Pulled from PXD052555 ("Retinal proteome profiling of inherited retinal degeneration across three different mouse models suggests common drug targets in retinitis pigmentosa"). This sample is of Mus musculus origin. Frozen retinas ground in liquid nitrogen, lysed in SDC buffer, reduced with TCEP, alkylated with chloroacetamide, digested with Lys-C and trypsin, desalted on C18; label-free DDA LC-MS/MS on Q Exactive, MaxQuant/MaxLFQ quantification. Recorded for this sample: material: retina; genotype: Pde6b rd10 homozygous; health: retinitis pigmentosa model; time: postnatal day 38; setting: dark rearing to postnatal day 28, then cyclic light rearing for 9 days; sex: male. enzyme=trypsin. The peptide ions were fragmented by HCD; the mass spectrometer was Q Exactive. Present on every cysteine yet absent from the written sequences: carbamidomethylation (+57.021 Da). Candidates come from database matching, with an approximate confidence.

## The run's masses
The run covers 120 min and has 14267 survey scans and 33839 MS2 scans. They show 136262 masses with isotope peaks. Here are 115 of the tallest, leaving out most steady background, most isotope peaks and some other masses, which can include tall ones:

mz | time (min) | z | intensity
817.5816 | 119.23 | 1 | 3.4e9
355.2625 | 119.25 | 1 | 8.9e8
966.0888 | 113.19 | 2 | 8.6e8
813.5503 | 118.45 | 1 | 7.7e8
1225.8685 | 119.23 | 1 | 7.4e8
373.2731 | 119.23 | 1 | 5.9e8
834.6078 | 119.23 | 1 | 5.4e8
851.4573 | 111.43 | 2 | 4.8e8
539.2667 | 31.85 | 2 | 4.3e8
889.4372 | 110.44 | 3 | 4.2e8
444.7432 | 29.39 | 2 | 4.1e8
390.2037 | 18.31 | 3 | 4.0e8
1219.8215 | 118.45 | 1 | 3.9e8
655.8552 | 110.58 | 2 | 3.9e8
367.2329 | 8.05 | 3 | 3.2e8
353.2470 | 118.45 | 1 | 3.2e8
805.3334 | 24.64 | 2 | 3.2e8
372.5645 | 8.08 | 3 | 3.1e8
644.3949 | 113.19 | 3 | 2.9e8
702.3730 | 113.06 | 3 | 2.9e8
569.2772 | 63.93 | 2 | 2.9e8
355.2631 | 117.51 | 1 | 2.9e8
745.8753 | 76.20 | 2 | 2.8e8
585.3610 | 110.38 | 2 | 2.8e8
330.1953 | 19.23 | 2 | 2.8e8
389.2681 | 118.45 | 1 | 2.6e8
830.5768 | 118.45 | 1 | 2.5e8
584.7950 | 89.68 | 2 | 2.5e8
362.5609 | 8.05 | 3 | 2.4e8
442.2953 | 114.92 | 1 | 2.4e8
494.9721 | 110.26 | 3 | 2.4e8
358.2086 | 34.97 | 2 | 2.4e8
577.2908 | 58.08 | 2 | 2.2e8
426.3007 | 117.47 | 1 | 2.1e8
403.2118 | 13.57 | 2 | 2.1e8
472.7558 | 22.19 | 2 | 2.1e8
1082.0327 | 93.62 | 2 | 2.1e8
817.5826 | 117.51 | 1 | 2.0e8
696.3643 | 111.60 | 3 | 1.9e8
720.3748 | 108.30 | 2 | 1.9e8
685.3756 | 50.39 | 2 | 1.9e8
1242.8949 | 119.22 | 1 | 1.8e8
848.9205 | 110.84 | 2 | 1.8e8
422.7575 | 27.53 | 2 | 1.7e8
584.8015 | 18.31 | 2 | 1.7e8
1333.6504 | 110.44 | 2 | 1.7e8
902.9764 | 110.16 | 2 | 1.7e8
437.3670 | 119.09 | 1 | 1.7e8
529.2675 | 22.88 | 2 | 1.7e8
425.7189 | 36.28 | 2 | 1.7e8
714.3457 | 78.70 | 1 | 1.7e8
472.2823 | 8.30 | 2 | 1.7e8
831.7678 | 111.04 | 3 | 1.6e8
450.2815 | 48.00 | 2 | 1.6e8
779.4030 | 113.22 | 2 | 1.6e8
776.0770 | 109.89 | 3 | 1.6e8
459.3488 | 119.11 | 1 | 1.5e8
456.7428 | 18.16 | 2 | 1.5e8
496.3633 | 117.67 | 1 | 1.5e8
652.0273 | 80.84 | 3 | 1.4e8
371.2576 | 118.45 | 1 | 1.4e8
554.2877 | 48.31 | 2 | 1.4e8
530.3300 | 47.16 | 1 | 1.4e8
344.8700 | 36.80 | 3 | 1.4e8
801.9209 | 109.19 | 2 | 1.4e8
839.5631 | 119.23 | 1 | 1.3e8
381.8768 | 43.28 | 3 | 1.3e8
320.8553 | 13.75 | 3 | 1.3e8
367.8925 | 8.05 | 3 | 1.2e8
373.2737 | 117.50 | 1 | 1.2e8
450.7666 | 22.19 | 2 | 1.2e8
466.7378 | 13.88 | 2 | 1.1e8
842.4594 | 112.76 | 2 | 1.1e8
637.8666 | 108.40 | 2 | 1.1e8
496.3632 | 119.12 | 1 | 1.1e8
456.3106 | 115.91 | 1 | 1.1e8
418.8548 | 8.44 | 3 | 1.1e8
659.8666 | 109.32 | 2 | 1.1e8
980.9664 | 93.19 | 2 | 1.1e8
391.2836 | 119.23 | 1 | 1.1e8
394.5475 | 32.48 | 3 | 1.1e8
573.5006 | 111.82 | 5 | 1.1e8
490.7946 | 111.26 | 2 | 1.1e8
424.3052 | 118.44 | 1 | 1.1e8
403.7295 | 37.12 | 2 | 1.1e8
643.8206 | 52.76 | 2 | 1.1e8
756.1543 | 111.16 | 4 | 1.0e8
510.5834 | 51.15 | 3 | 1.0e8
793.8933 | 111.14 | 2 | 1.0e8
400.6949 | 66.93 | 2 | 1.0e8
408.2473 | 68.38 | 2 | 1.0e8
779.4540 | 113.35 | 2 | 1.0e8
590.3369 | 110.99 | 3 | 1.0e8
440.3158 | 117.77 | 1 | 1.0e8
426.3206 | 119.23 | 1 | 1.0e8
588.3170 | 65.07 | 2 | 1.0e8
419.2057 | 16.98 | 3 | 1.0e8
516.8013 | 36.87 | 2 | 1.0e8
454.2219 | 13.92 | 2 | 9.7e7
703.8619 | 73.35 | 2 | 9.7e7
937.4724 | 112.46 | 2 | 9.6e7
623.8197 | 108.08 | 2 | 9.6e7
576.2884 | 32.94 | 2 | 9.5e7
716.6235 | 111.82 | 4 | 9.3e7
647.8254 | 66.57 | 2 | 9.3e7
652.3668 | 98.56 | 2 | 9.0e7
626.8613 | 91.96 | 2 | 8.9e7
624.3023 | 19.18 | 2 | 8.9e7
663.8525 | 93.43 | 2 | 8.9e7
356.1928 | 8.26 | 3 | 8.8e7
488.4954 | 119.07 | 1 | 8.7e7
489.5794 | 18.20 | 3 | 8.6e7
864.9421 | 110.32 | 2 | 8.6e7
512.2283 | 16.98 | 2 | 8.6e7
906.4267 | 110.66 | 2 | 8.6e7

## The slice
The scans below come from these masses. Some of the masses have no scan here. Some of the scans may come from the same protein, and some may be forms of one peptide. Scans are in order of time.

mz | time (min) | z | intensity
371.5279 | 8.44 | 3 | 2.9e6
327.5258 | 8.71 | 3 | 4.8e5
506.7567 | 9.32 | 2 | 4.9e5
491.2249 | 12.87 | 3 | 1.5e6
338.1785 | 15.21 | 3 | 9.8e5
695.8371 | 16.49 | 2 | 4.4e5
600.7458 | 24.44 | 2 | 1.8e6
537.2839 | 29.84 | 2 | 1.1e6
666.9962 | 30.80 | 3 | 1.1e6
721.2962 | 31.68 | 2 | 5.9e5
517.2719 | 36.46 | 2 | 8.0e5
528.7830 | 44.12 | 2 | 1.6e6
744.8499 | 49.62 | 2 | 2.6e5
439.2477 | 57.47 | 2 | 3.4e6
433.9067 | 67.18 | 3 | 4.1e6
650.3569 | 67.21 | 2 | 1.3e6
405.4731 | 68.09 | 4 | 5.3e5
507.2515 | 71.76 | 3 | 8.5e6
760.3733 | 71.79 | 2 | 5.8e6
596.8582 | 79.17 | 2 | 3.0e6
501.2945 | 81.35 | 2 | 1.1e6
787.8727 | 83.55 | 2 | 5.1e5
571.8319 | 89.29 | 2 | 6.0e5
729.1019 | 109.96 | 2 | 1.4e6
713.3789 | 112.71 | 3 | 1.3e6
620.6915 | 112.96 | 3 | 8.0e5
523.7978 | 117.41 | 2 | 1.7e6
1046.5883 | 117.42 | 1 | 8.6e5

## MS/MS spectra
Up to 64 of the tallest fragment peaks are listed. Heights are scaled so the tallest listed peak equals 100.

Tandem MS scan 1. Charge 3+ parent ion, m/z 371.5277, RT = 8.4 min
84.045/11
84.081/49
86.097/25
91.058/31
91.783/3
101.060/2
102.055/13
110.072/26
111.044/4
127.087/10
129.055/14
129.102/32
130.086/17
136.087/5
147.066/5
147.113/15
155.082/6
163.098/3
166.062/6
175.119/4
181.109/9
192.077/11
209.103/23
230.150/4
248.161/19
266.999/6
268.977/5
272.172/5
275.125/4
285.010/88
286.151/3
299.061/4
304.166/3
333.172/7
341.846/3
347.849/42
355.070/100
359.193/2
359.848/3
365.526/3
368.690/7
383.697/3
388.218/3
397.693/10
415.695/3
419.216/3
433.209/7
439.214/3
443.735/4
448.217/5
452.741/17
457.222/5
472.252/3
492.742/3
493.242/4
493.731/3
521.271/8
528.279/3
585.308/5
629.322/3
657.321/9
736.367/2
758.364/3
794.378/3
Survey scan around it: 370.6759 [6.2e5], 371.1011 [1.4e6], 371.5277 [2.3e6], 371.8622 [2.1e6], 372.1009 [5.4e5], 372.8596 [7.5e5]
Peak identities:
147.113	y1
248.161	y2
388.218	y6 2+
452.741	y7 2+
521.271	y8 2+
347.849	y8 3+
209.103	b2
304.166	b5 2+
736.367	b6
368.690	b6 2+
433.209	b7 2+
129.102	y1-H2O
130.086	y1-NH3
230.150	y2-H2O
359.193	y3-H2O
443.735	y7-H2O 2+
181.109	a2
365.526	p-H2O 3+
528.279	internal ERLE
84.045	E-H2O immonium
84.081	K-NH3 immonium
86.097	L/I immonium
102.055	E immonium
110.072	H immonium
Proposed peptides:
1. AHERLEETK	99%
Protein: MAGUK p55 subfamily member 2 (Mpp2, Q9WV34)

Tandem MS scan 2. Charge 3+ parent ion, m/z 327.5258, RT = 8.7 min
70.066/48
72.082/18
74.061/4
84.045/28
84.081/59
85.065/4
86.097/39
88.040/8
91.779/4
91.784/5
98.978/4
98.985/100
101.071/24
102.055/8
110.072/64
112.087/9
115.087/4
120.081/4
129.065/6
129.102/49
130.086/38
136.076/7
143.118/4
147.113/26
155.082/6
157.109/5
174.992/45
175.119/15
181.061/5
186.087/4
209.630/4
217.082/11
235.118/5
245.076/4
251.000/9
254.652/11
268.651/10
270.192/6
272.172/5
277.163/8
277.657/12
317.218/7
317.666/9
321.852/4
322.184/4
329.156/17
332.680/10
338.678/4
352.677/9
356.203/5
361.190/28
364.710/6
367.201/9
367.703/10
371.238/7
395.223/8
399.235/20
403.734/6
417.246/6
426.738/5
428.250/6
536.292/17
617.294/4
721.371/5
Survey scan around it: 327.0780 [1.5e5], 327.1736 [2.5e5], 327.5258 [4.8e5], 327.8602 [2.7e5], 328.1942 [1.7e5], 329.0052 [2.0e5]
Peak identities:
147.113	y1
74.061	y1 2+
317.218	y3
270.192	b2
399.235	b3
536.292	b4
268.651	b4 2+
332.680	b5 2+
721.371	b6
361.190	b6 2+
129.102	y1-H2O
130.086	y1-NH3
428.250	y4-NH3
403.734	y7-H2O 2+
352.677	b6-NH3 2+
371.238	a3
321.852	p-NH3 3+
84.045	E-H2O immonium
84.081	K-NH3 immonium
86.097	L/I immonium
101.071	Q immonium
102.055	E immonium
110.072	H immonium
112.087	R-NH3 immonium
322.184	p-NH3 3+ isotope
Proposed peptides:
1. RLEHQGIK	99%
Protein: Vacuolar protein sorting-associated protein 26B (Vps26b, Q8C0E2)

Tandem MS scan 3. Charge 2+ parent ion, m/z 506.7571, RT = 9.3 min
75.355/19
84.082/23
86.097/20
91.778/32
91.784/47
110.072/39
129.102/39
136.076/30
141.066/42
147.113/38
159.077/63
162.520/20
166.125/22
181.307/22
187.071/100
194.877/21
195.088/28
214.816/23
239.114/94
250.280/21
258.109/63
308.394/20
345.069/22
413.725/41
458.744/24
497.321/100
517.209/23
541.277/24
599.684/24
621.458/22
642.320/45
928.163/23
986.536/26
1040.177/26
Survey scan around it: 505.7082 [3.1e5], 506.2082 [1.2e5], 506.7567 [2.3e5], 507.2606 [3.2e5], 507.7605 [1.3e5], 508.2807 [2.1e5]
Peak identities:
147.113	y1
541.277	y4
642.320	y5
413.725	y7 2+
187.071	b2
258.109	b3
129.102	y1-H2O
159.077	a2
84.082	K-NH3 immonium
86.097	L/I immonium
110.072	H immonium
Proposed peptides:
1. GEALTHEQK	99%
Protein: Odorant-binding protein 1b (Obp1b, A2AEP0)

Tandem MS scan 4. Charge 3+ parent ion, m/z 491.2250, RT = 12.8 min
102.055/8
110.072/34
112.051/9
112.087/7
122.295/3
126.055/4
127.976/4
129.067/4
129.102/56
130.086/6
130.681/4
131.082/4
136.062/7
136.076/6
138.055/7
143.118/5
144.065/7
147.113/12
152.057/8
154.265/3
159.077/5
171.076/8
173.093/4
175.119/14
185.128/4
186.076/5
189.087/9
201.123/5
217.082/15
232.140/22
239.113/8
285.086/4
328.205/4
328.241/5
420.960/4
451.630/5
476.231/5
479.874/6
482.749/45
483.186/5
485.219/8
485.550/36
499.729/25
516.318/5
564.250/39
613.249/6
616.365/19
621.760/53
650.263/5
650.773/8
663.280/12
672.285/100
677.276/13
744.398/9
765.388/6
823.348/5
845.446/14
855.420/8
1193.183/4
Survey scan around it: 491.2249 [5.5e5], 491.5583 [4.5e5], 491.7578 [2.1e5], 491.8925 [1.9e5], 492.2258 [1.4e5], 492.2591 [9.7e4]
Peak identities:
175.119	y1
232.140	y2
499.729	y8 2+
564.250	y9 2+
621.760	y10 2+
672.285	y11 2+
173.093	b3 2+
476.231	b8 2+
823.348	y6-NH3
613.249	y10-NH3 2+
663.280	y11-H2O 2+
485.219	p-H2O 3+
485.550	p-NH3 3+
131.082	internal GT-CO
159.077	internal GT
189.087	internal TD-CO
217.082	internal TD
102.055	E immonium
112.087	R-NH3 immonium
136.076	Y immonium
Proposed peptides:
1. KTDEGTYRCEGR	99%
Protein: Neural cell adhesion molecule 1 (Ncam1, P13595)

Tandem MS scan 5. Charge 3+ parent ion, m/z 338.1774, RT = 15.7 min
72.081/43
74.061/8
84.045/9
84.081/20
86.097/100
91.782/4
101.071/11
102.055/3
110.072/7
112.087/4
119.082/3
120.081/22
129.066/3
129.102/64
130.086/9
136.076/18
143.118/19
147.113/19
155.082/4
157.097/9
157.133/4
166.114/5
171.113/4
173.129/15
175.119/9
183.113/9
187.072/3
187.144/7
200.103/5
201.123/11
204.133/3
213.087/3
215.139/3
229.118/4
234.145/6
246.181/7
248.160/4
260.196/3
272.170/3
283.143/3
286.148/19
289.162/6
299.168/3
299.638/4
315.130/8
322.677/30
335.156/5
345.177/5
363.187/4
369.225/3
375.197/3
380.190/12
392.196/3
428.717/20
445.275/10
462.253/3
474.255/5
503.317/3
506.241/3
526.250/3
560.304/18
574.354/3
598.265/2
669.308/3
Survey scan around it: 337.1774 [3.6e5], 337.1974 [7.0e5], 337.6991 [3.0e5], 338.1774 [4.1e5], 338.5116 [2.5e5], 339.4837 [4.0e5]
Peak identities:
175.119	y1
166.114	y2 2+
322.677	y5 2+
380.190	y6 2+
428.717	y7 2+
286.148	y7 3+
157.097	b2
129.102	a2
72.081	V immonium
84.045	E-H2O immonium
102.055	E immonium
112.087	R-NH3 immonium
Proposed peptides:
1. GVPDSPERR	99%
Protein: Glutamate decarboxylase 1 (Gad1, P48318)

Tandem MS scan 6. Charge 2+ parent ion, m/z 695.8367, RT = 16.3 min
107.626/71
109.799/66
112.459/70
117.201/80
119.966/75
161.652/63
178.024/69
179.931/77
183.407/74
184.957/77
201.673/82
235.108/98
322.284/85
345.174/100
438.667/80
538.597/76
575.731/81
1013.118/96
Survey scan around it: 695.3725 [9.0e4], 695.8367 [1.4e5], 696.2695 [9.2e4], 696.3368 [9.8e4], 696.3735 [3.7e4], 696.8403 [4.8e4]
Peak identities:
235.108	b2
Proposed peptides:
1. FSKDYEMQKSK	60%
Protein: Cilium assembly protein DZIP1 (Dzip1, Q8BMD2), if the peptide is right

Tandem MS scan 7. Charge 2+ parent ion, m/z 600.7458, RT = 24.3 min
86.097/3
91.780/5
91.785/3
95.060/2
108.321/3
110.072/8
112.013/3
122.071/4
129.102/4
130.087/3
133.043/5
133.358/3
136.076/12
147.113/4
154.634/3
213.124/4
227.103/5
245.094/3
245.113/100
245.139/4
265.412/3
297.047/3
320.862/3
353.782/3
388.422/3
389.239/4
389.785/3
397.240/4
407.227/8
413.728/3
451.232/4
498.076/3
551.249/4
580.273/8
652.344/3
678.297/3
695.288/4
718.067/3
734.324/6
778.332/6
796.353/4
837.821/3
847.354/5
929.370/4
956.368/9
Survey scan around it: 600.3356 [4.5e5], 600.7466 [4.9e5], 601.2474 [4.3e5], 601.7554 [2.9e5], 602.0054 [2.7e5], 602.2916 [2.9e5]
Peak identities:
245.113	y2
451.232	b4
580.273	b5
695.288	b6
796.353	b7
956.368	b8
227.103	y2-H2O
778.332	b7-H2O
86.097	L/I immonium
110.072	H immonium
133.043	C(cam) immonium
Proposed peptides:
1. ELAHEDTCPE	99%
Protein: Odorant-binding protein 1b (Obp1b, A2AEP0)

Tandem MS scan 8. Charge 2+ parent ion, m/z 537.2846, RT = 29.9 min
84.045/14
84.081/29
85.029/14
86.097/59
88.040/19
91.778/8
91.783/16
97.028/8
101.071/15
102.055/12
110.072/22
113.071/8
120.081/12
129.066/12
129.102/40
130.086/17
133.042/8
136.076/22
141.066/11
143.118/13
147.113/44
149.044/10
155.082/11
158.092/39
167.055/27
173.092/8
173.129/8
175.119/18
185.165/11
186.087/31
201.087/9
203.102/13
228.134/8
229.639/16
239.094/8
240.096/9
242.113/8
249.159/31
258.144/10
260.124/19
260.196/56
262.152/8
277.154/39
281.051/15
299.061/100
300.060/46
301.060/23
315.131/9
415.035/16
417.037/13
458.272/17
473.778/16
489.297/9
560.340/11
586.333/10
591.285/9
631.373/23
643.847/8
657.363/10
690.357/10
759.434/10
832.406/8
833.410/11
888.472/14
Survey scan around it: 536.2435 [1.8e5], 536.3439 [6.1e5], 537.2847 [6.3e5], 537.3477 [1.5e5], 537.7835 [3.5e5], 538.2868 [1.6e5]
Peak identities:
147.113	y1
260.196	y2
489.297	y4
560.340	y5
631.373	y6
759.434	y7
888.472	y8
186.087	b2
315.131	b3
129.102	y1-H2O
130.086	y1-NH3
158.092	a2
84.045	E-H2O immonium
84.081	K-NH3 immonium
86.097	L/I immonium
101.071	Q immonium
102.055	E immonium
Proposed peptides:
1. NAEQAATQLK	99%
Protein: Kinectin (Ktn1, Q61595)

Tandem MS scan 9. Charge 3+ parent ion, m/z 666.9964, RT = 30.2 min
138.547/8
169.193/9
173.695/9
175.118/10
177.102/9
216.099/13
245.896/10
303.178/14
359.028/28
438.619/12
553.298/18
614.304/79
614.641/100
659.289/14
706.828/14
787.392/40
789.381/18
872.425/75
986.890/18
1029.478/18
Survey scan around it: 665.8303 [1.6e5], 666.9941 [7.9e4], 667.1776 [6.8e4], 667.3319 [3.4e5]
Peak identities: no ion series assigned
Proposed peptides: no confident match

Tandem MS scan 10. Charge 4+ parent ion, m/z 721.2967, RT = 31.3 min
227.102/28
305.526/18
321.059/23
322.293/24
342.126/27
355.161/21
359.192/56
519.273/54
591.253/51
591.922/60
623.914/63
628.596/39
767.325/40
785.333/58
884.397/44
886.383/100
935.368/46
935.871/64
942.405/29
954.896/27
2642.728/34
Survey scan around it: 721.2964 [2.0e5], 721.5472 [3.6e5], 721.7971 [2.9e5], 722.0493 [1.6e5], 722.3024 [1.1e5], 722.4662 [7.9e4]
Peak identities: no ion series assigned
Proposed peptides: none found

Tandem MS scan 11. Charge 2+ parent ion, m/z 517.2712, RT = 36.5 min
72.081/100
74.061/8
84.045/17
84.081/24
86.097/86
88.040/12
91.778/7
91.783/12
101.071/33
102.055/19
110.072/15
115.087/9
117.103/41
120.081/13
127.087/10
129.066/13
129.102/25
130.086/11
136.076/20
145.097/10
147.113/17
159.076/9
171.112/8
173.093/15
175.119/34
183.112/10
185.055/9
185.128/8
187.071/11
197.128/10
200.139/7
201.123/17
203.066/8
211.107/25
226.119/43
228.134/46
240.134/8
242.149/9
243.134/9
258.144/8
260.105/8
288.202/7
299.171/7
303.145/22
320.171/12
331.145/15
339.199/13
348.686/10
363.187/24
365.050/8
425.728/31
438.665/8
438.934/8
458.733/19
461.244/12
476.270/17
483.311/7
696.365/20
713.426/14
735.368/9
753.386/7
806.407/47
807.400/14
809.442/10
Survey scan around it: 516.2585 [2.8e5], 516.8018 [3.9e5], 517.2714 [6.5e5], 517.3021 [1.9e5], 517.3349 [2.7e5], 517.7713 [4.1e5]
Peak identities:
147.113	y1
363.187	y3
476.270	y4
735.368	y6
806.407	y7
228.134	b2
299.171	b3
129.102	y1-H2O
130.086	y1-NH3
258.144	y2-H2O
458.733	y8-H2O 2+
211.107	b2-NH3
200.139	a2
331.145	internal QAM
72.081	V immonium
84.045	E-H2O immonium
84.081	K-NH3 immonium
86.097	L/I immonium
101.071	Q immonium
102.055	E immonium
Proposed peptides:
1. VQAMQISEK	99%
Protein: Protein CDV3 (Cdv3, Q4VAA2)

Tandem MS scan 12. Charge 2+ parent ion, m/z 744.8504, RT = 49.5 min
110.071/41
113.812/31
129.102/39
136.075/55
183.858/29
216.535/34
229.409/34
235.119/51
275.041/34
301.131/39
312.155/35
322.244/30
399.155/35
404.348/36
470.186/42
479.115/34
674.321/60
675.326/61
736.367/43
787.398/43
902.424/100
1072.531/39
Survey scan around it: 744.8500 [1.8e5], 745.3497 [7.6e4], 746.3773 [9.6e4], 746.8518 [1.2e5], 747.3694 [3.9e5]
Peak identities:
674.321	y8
787.398	y9
902.424	y10
1072.531	y12
399.155	b4-H2O
470.186	b5-H2O
Proposed peptides:
1. ETGEAVDLGAAGAGDR	90%
Protein: Glutamate-rich protein 5 (Erich5, Q8K0S2)

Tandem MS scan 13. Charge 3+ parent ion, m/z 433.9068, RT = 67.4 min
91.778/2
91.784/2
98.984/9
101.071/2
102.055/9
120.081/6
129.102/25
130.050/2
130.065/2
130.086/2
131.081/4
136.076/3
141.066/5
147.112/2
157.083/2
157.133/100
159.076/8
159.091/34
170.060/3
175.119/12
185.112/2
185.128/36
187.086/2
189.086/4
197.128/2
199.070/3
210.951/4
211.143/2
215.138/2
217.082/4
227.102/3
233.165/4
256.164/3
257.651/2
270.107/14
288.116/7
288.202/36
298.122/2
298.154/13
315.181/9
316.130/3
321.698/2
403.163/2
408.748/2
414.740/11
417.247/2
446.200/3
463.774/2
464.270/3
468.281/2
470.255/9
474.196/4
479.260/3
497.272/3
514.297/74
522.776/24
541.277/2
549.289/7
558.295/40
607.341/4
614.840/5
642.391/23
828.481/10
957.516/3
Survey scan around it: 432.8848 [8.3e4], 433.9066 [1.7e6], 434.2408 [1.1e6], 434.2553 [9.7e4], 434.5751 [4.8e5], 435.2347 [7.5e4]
Peak identities:
175.119	y1
288.202	y2
417.247	y3
514.297	y4
257.651	y4 2+
642.391	y5
321.698	y5 2+
414.740	y6 2+
957.516	y7
479.260	y7 2+
522.776	y8 2+
558.295	y9 2+
614.840	y10 2+
185.128	b2
256.164	b3
497.272	y4-NH3
470.255	y7-H2O 2+
549.289	y9-H2O 2+
157.133	a2
131.081	internal AS-CO
141.066	internal AS-H2O
159.076	internal AS
189.086	internal SE-CO
199.070	internal SE-H2O
217.082	internal SE
227.102	internal PE
270.107	internal ASE-H2O
288.116	internal ASE
315.181	internal WK
316.130	internal EW
403.163	internal SEW
468.281	internal KPEI
474.196	internal ASEW
541.277	internal EWKP
102.055	E immonium
159.091	W immonium
Proposed peptides:
1. ALASEWKPEIR	99%
Protein: Neural cell adhesion molecule 1 (Ncam1, P13595)

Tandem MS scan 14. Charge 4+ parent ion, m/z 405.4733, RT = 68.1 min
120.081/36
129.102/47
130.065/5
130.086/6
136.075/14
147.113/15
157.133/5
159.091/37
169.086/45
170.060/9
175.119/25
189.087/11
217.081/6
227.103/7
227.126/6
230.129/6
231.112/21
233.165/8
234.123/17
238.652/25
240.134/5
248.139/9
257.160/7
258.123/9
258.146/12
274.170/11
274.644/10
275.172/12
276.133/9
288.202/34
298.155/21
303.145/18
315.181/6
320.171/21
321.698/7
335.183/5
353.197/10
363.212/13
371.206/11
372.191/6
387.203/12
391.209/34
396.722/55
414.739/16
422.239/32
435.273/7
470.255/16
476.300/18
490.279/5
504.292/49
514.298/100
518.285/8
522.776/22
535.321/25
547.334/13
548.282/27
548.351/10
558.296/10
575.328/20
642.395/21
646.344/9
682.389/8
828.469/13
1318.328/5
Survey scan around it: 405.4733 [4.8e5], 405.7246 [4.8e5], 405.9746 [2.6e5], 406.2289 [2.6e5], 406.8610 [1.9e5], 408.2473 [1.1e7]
Relative to scan 13, this peptide measures about 319.17 Da heavier. Recurring here: scan 13's y1, y2, y4, y5, y5 2+, y6 2+, y8 2+ and y9 2+. Shifted by that mass: scan 13's b2 to 504.292 (b4 here), b3 to 575.328 (b5 here).
Peak identities:
175.119	y1
288.202	y2
514.298	y4
642.395	y5
321.698	y5 2+
828.469	y6
414.739	y6 2+
522.776	y8 2+
558.296	y9 2+
320.171	b2
391.209	b3
504.292	b4
575.328	b5
470.255	y7-H2O 2+
303.145	b2-NH3
387.203	b7-H2O 2+
363.212	a3
476.300	a4
547.334	a5
189.087	internal SE-CO
217.081	internal SE
227.103	internal PE
315.181	internal WK
136.075	Y immonium
159.091	W immonium
Proposed peptides:
1. YRALASEWKPEIR	99%
Protein: Neural cell adhesion molecule 1 (Ncam1, P13595)

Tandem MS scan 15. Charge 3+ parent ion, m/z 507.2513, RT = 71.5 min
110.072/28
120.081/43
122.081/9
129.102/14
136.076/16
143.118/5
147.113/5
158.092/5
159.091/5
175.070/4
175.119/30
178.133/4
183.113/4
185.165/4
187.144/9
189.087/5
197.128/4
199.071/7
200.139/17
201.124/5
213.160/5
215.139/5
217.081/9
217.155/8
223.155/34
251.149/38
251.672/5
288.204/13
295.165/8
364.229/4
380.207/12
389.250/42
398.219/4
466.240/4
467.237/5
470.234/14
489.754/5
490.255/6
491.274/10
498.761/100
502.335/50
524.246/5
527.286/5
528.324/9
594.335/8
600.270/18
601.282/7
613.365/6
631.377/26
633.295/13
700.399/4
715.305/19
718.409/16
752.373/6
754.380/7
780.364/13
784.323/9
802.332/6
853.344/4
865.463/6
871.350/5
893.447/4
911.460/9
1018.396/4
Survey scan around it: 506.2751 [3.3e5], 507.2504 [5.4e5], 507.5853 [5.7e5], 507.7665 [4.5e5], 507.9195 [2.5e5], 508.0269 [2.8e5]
Peak identities:
175.119	y1
288.204	y2
389.250	y3
502.335	y4
251.672	y4 2+
631.377	y5
718.409	y6
251.149	b2
398.219	b3
600.270	b5
715.305	b6
802.332	b7
1018.396	b9
158.092	y1-NH3
613.365	y5-H2O
700.399	y6-H2O
380.207	b3-H2O
467.237	b4-H2O
784.323	b7-H2O
871.350	b8-H2O
223.155	a2
175.070	internal SS
187.144	internal LT-CO
189.087	internal SE-CO
197.128	internal LT-H2O
199.071	internal SE-H2O
215.139	internal LT
217.081	internal SE
110.072	H immonium
120.081	F immonium
Proposed peptides:
1. HIFSDDSSELTIR	99%
Protein: Neural cell adhesion molecule 1 (Ncam1, P13595)

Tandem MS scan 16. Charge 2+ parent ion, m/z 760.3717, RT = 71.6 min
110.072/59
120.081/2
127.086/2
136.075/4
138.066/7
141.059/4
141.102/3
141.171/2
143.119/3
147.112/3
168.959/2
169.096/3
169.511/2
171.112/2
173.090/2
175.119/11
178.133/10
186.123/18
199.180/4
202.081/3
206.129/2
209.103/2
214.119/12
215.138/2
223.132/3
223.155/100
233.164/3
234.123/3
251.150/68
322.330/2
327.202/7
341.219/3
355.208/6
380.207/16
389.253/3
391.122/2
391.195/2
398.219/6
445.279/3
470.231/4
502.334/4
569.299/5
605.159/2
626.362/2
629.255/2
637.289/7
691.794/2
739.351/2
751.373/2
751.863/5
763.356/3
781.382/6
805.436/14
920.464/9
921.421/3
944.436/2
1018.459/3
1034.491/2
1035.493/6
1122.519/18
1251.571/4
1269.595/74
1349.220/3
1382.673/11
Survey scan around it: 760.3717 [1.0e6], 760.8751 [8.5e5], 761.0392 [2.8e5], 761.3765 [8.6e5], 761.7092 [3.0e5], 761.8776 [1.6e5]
The same neutral mass as scan 15, in a different charge state and at about the same time. Recurring here: that scan's b2, b3, y1, y3 and y4.
Peak identities:
175.119	y1
389.253	y3
502.334	y4
805.436	y7
920.464	y8
1035.493	y9
1122.519	y10
1269.595	y11
1382.673	y12
251.150	b2
398.219	b3
1018.459	y9-NH3
1251.571	y11-H2O
380.207	b3-H2O
223.155	a2
751.373	p-H2O 2+
751.863	p-NH3 2+
215.138	internal LT
110.072	H immonium
120.081	F immonium
Proposed peptides:
1. HIFSDDSSELTIR	99%
Protein: Neural cell adhesion molecule 1 (Ncam1, P13595)

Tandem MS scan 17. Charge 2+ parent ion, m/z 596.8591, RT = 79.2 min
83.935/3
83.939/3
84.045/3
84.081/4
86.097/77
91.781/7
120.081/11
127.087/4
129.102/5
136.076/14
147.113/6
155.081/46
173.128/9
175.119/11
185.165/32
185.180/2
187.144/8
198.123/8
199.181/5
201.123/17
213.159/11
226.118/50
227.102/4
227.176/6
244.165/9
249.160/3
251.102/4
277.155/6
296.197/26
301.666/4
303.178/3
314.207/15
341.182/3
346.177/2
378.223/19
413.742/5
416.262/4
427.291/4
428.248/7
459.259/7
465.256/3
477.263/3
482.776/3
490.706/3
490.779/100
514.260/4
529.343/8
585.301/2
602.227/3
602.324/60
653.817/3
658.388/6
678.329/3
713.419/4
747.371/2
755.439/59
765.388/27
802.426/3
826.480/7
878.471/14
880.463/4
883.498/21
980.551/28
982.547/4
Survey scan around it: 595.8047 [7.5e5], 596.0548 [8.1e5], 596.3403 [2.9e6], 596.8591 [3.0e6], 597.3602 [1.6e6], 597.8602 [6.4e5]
Peak identities:
175.119	y1
303.178	y2
416.262	y3
529.343	y4
658.388	y5
755.439	y6
378.223	y6 2+
826.480	y7
413.742	y7 2+
883.498	y8
980.551	y9
490.779	y9 2+
213.159	b2
185.165	a2
127.087	internal PG-CO
155.081	internal PG
199.181	internal LL-CO
226.118	internal PGA
227.102	internal PE
227.176	internal LL
84.045	E-H2O immonium
86.097	L/I immonium
Proposed peptides:
1. IVPGAPELLQR	99%
Protein: Chronophin (Pdxp, P60487)
Probably mixed in: LSILYPATTGR (2+, m/z 596.34): b2 201.123, b3 314.207, b4 427.291, y6 602.324, y7 765.388, y8 878.471

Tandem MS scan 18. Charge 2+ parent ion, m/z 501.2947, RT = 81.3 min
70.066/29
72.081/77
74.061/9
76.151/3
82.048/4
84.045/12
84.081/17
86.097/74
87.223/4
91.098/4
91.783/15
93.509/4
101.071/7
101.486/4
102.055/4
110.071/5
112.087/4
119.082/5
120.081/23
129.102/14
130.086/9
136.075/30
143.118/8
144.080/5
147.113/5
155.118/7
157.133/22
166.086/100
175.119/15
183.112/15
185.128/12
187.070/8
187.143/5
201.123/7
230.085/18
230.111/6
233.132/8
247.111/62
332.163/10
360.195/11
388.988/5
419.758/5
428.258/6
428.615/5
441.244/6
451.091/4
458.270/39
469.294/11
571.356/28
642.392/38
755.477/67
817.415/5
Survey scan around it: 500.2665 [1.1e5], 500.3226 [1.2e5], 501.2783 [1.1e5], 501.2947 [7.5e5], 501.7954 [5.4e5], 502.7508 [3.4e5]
Peak identities:
175.119	y1
458.270	y4
571.356	y5
642.392	y6
755.477	y7
247.111	b2
360.195	b3
441.244	y4-NH3
183.112	b2-CH4SO
469.294	p-CH4SO 2+
157.133	internal LA-CO
185.128	internal LA
332.163	internal M[Oxidation]LA
70.066	P immonium
72.081	V immonium
86.097	L/I immonium
112.087	R-NH3 immonium
Proposed peptides:
1. VM[Oxidation]LALPSVR	99%
Protein: Protein phosphatase 1 regulatory subunit 7 (Ppp1r7, Q3UM45)

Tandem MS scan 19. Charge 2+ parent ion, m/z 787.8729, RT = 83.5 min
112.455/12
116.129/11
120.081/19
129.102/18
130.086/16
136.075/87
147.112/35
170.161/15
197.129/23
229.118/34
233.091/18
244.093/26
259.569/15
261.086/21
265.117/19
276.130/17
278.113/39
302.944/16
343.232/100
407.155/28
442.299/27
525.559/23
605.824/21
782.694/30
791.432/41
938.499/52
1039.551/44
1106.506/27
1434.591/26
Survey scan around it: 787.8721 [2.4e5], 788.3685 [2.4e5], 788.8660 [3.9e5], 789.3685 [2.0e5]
Peak identities:
147.112	y1
343.232	y3
442.299	y4
791.432	y7
938.499	y8
1039.551	y9
278.113	b2
407.155	b3
129.102	y1-H2O
130.086	y1-NH3
261.086	b2-NH3
197.129	internal VP
229.118	internal EV
244.093	internal NE
120.081	F immonium
136.075	Y immonium
Proposed peptides:
1. YNEETFGYEVPVK	99%
Protein: Malectin (Mlec, Q6ZQI3)

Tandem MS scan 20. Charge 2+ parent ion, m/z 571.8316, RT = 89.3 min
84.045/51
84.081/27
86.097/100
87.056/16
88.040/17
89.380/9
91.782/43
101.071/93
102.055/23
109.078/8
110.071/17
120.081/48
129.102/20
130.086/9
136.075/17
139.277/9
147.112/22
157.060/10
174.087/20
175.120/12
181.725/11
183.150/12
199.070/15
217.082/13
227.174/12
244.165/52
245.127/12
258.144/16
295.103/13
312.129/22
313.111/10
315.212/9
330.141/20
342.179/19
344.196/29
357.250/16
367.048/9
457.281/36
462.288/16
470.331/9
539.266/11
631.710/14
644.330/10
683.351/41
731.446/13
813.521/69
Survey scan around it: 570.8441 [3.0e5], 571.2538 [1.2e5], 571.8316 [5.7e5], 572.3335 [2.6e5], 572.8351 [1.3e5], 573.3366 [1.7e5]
Peak identities:
147.112	y1
244.165	y2
357.250	y3
470.331	y4
813.521	y7
330.141	b3
129.102	y1-H2O
130.086	y1-NH3
312.129	b3-H2O
313.111	b3-NH3
87.056	a1
174.087	a2
344.196	internal PFV
457.281	internal PFVL
84.045	Q-NH3 immonium
84.081	K-NH3 immonium
86.097	L/I immonium
101.071	Q immonium
120.081	F immonium
Proposed peptides:
1. NSQPFVLLPK	99%
Protein: Protein Niban 1 (Niban1, Q3UW53)

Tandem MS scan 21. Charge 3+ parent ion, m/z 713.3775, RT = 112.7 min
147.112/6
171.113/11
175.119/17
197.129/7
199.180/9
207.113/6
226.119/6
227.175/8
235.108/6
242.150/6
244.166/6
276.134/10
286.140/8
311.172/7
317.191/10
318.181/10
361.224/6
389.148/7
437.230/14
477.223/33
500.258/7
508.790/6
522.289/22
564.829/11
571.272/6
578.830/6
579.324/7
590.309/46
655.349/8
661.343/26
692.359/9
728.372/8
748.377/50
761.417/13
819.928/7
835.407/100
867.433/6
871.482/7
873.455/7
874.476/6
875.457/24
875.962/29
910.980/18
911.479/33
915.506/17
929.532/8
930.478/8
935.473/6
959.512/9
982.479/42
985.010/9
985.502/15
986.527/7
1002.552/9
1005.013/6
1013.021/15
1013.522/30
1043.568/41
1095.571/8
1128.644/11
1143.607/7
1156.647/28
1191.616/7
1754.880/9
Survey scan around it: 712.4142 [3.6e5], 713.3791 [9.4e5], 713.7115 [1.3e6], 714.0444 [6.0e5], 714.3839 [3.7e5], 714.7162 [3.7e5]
Peak identities:
175.119	y1
317.191	y3
477.223	y4
590.309	y5
661.343	y6
748.377	y7
835.407	y8
982.479	y9
1095.571	y10
875.457	y16 2+
910.980	y17 2+
1013.021	y19 2+
171.113	b2
318.181	b3
915.506	b9
1043.568	b10
522.289	b10 2+
1156.647	b11
578.830	b11 2+
911.479	b17 2+
207.113	internal FS-CO
235.108	internal FS
242.150	internal QL
276.134	internal GFA
875.962	y16 2+ isotope
1013.522	y19 2+ isotope
Proposed peptides:
1. LGFAGLRAEQLFSSALCAAR	99%
Protein: Chronophin (Pdxp, P60487)

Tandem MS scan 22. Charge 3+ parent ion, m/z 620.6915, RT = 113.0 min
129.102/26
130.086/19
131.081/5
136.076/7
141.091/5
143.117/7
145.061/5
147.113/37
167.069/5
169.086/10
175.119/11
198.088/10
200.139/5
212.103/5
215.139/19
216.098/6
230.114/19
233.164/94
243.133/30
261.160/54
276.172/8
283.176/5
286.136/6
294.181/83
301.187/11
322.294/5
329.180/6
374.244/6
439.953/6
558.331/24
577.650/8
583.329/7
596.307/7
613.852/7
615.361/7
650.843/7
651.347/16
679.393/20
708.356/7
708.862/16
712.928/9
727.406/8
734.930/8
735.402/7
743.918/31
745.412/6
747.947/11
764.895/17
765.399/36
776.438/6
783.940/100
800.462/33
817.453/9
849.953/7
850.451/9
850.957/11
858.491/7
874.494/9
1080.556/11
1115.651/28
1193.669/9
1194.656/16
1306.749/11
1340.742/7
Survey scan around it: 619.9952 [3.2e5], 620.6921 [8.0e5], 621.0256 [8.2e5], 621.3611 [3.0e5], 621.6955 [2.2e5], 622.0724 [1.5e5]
Peak identities:
147.113	y1
294.181	y2
1115.651	y9
558.331	y9 2+
679.393	y11 2+
743.918	y12 2+
800.462	y13 2+
261.160	b2
374.244	b3
745.412	b6
727.406	b12 2+
783.940	b13 2+
129.102	y1-H2O
130.086	y1-NH3
276.172	y2-H2O
613.852	y10-H2O 2+
735.402	y12-NH3 2+
233.164	a2
215.139	internal LE-CO
243.133	internal LE
Proposed peptides:
1. LFLELEPQVRDIIFK	99%
Protein: COP9 signalosome complex subunit 1 (Gps1, Q99LD4)

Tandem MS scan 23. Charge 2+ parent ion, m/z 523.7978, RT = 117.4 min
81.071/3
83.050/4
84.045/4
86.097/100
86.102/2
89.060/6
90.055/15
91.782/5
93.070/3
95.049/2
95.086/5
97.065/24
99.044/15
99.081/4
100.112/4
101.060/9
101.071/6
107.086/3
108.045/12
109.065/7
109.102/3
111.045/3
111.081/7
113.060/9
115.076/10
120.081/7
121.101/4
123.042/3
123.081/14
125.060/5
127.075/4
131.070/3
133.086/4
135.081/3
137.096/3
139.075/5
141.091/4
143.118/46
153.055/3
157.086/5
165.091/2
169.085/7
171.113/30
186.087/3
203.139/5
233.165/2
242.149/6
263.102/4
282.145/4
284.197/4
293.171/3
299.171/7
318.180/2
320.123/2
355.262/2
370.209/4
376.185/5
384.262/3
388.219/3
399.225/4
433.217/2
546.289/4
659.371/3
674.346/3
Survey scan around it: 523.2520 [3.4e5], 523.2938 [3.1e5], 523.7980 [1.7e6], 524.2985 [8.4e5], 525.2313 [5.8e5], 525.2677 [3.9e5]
Peak identities:
90.055	y1
203.139	y2
388.219	y4
171.113	b2
284.197	b3
399.225	b4
546.289	b5
659.371	b6
242.149	y3-H2O
370.209	y4-H2O
143.118	a2
186.087	internal QG
263.102	internal DF
299.171	internal LQG
376.185	internal LDF
84.045	Q-NH3 immonium
86.097	L/I immonium
101.071	Q immonium
120.081	F immonium
Proposed peptides:
1. GLLDFLQGLA	99%
Protein: Putative protein-lysine deacylase ABHD14B (Abhd14b, Q8VCR7)

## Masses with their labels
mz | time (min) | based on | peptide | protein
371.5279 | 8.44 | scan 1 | AHERLEETK | Mpp2
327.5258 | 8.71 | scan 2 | RLEHQGIK | Vps26b
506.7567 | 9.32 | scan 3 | GEALTHEQK | Obp1b
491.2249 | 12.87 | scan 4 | KTDEGTYRCEGR | Ncam1
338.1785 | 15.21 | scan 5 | GVPDSPERR | Gad1
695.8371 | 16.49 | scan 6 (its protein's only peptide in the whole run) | FSKDYEMQKSK (uncertain) | Dzip1, if the peptide is right (rests on one peptide)
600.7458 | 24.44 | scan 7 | ELAHEDTCPE | Obp1b
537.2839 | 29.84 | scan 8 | NAEQAATQLK | Ktn1
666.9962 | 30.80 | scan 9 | no label | -
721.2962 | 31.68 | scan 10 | no label | -
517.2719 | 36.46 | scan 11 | VQAMQISEK | Cdv3
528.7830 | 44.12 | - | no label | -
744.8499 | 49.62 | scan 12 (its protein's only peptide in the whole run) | ETGEAVDLGAAGAGDR | Erich5 (rests on one peptide)
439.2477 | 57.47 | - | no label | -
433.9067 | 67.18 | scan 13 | ALASEWKPEIR | Ncam1
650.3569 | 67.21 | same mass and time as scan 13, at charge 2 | ALASEWKPEIR | Ncam1
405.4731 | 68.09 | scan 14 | YRALASEWKPEIR | Ncam1
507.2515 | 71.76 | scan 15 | HIFSDDSSELTIR | Ncam1
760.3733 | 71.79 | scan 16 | HIFSDDSSELTIR | Ncam1
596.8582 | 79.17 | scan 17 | IVPGAPELLQR | Pdxp
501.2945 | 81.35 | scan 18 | VM[Oxidation]LALPSVR | Ppp1r7
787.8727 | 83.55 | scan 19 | YNEETFGYEVPVK | Mlec
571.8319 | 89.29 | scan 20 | NSQPFVLLPK | Niban1
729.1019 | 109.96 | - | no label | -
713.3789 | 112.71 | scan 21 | LGFAGLRAEQLFSSALCAAR | Pdxp
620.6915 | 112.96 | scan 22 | LFLELEPQVRDIIFK | Gps1
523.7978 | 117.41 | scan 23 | GLLDFLQGLA | Abhd14b
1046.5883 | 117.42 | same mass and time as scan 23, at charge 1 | GLLDFLQGLA | Abhd14b

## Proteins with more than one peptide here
- Scans 3 and 7: 2 peptides of Odorant-binding protein 1b (Obp1b, A2AEP0). These scans cover residues 135-143 and 162-171 of its 171 residues.
- Scans 4, 13, 14, 15 and 16: 4 peptides of Neural cell adhesion molecule 1 (Ncam1, P13595). These scans cover residues 181-192, 264-276 and 639-651 of its 1115 residues.
- Scans 17 and 21: 2 peptides of Chronophin (Pdxp, P60487). These scans cover residues 36-46 and 75-94 of its 292 residues.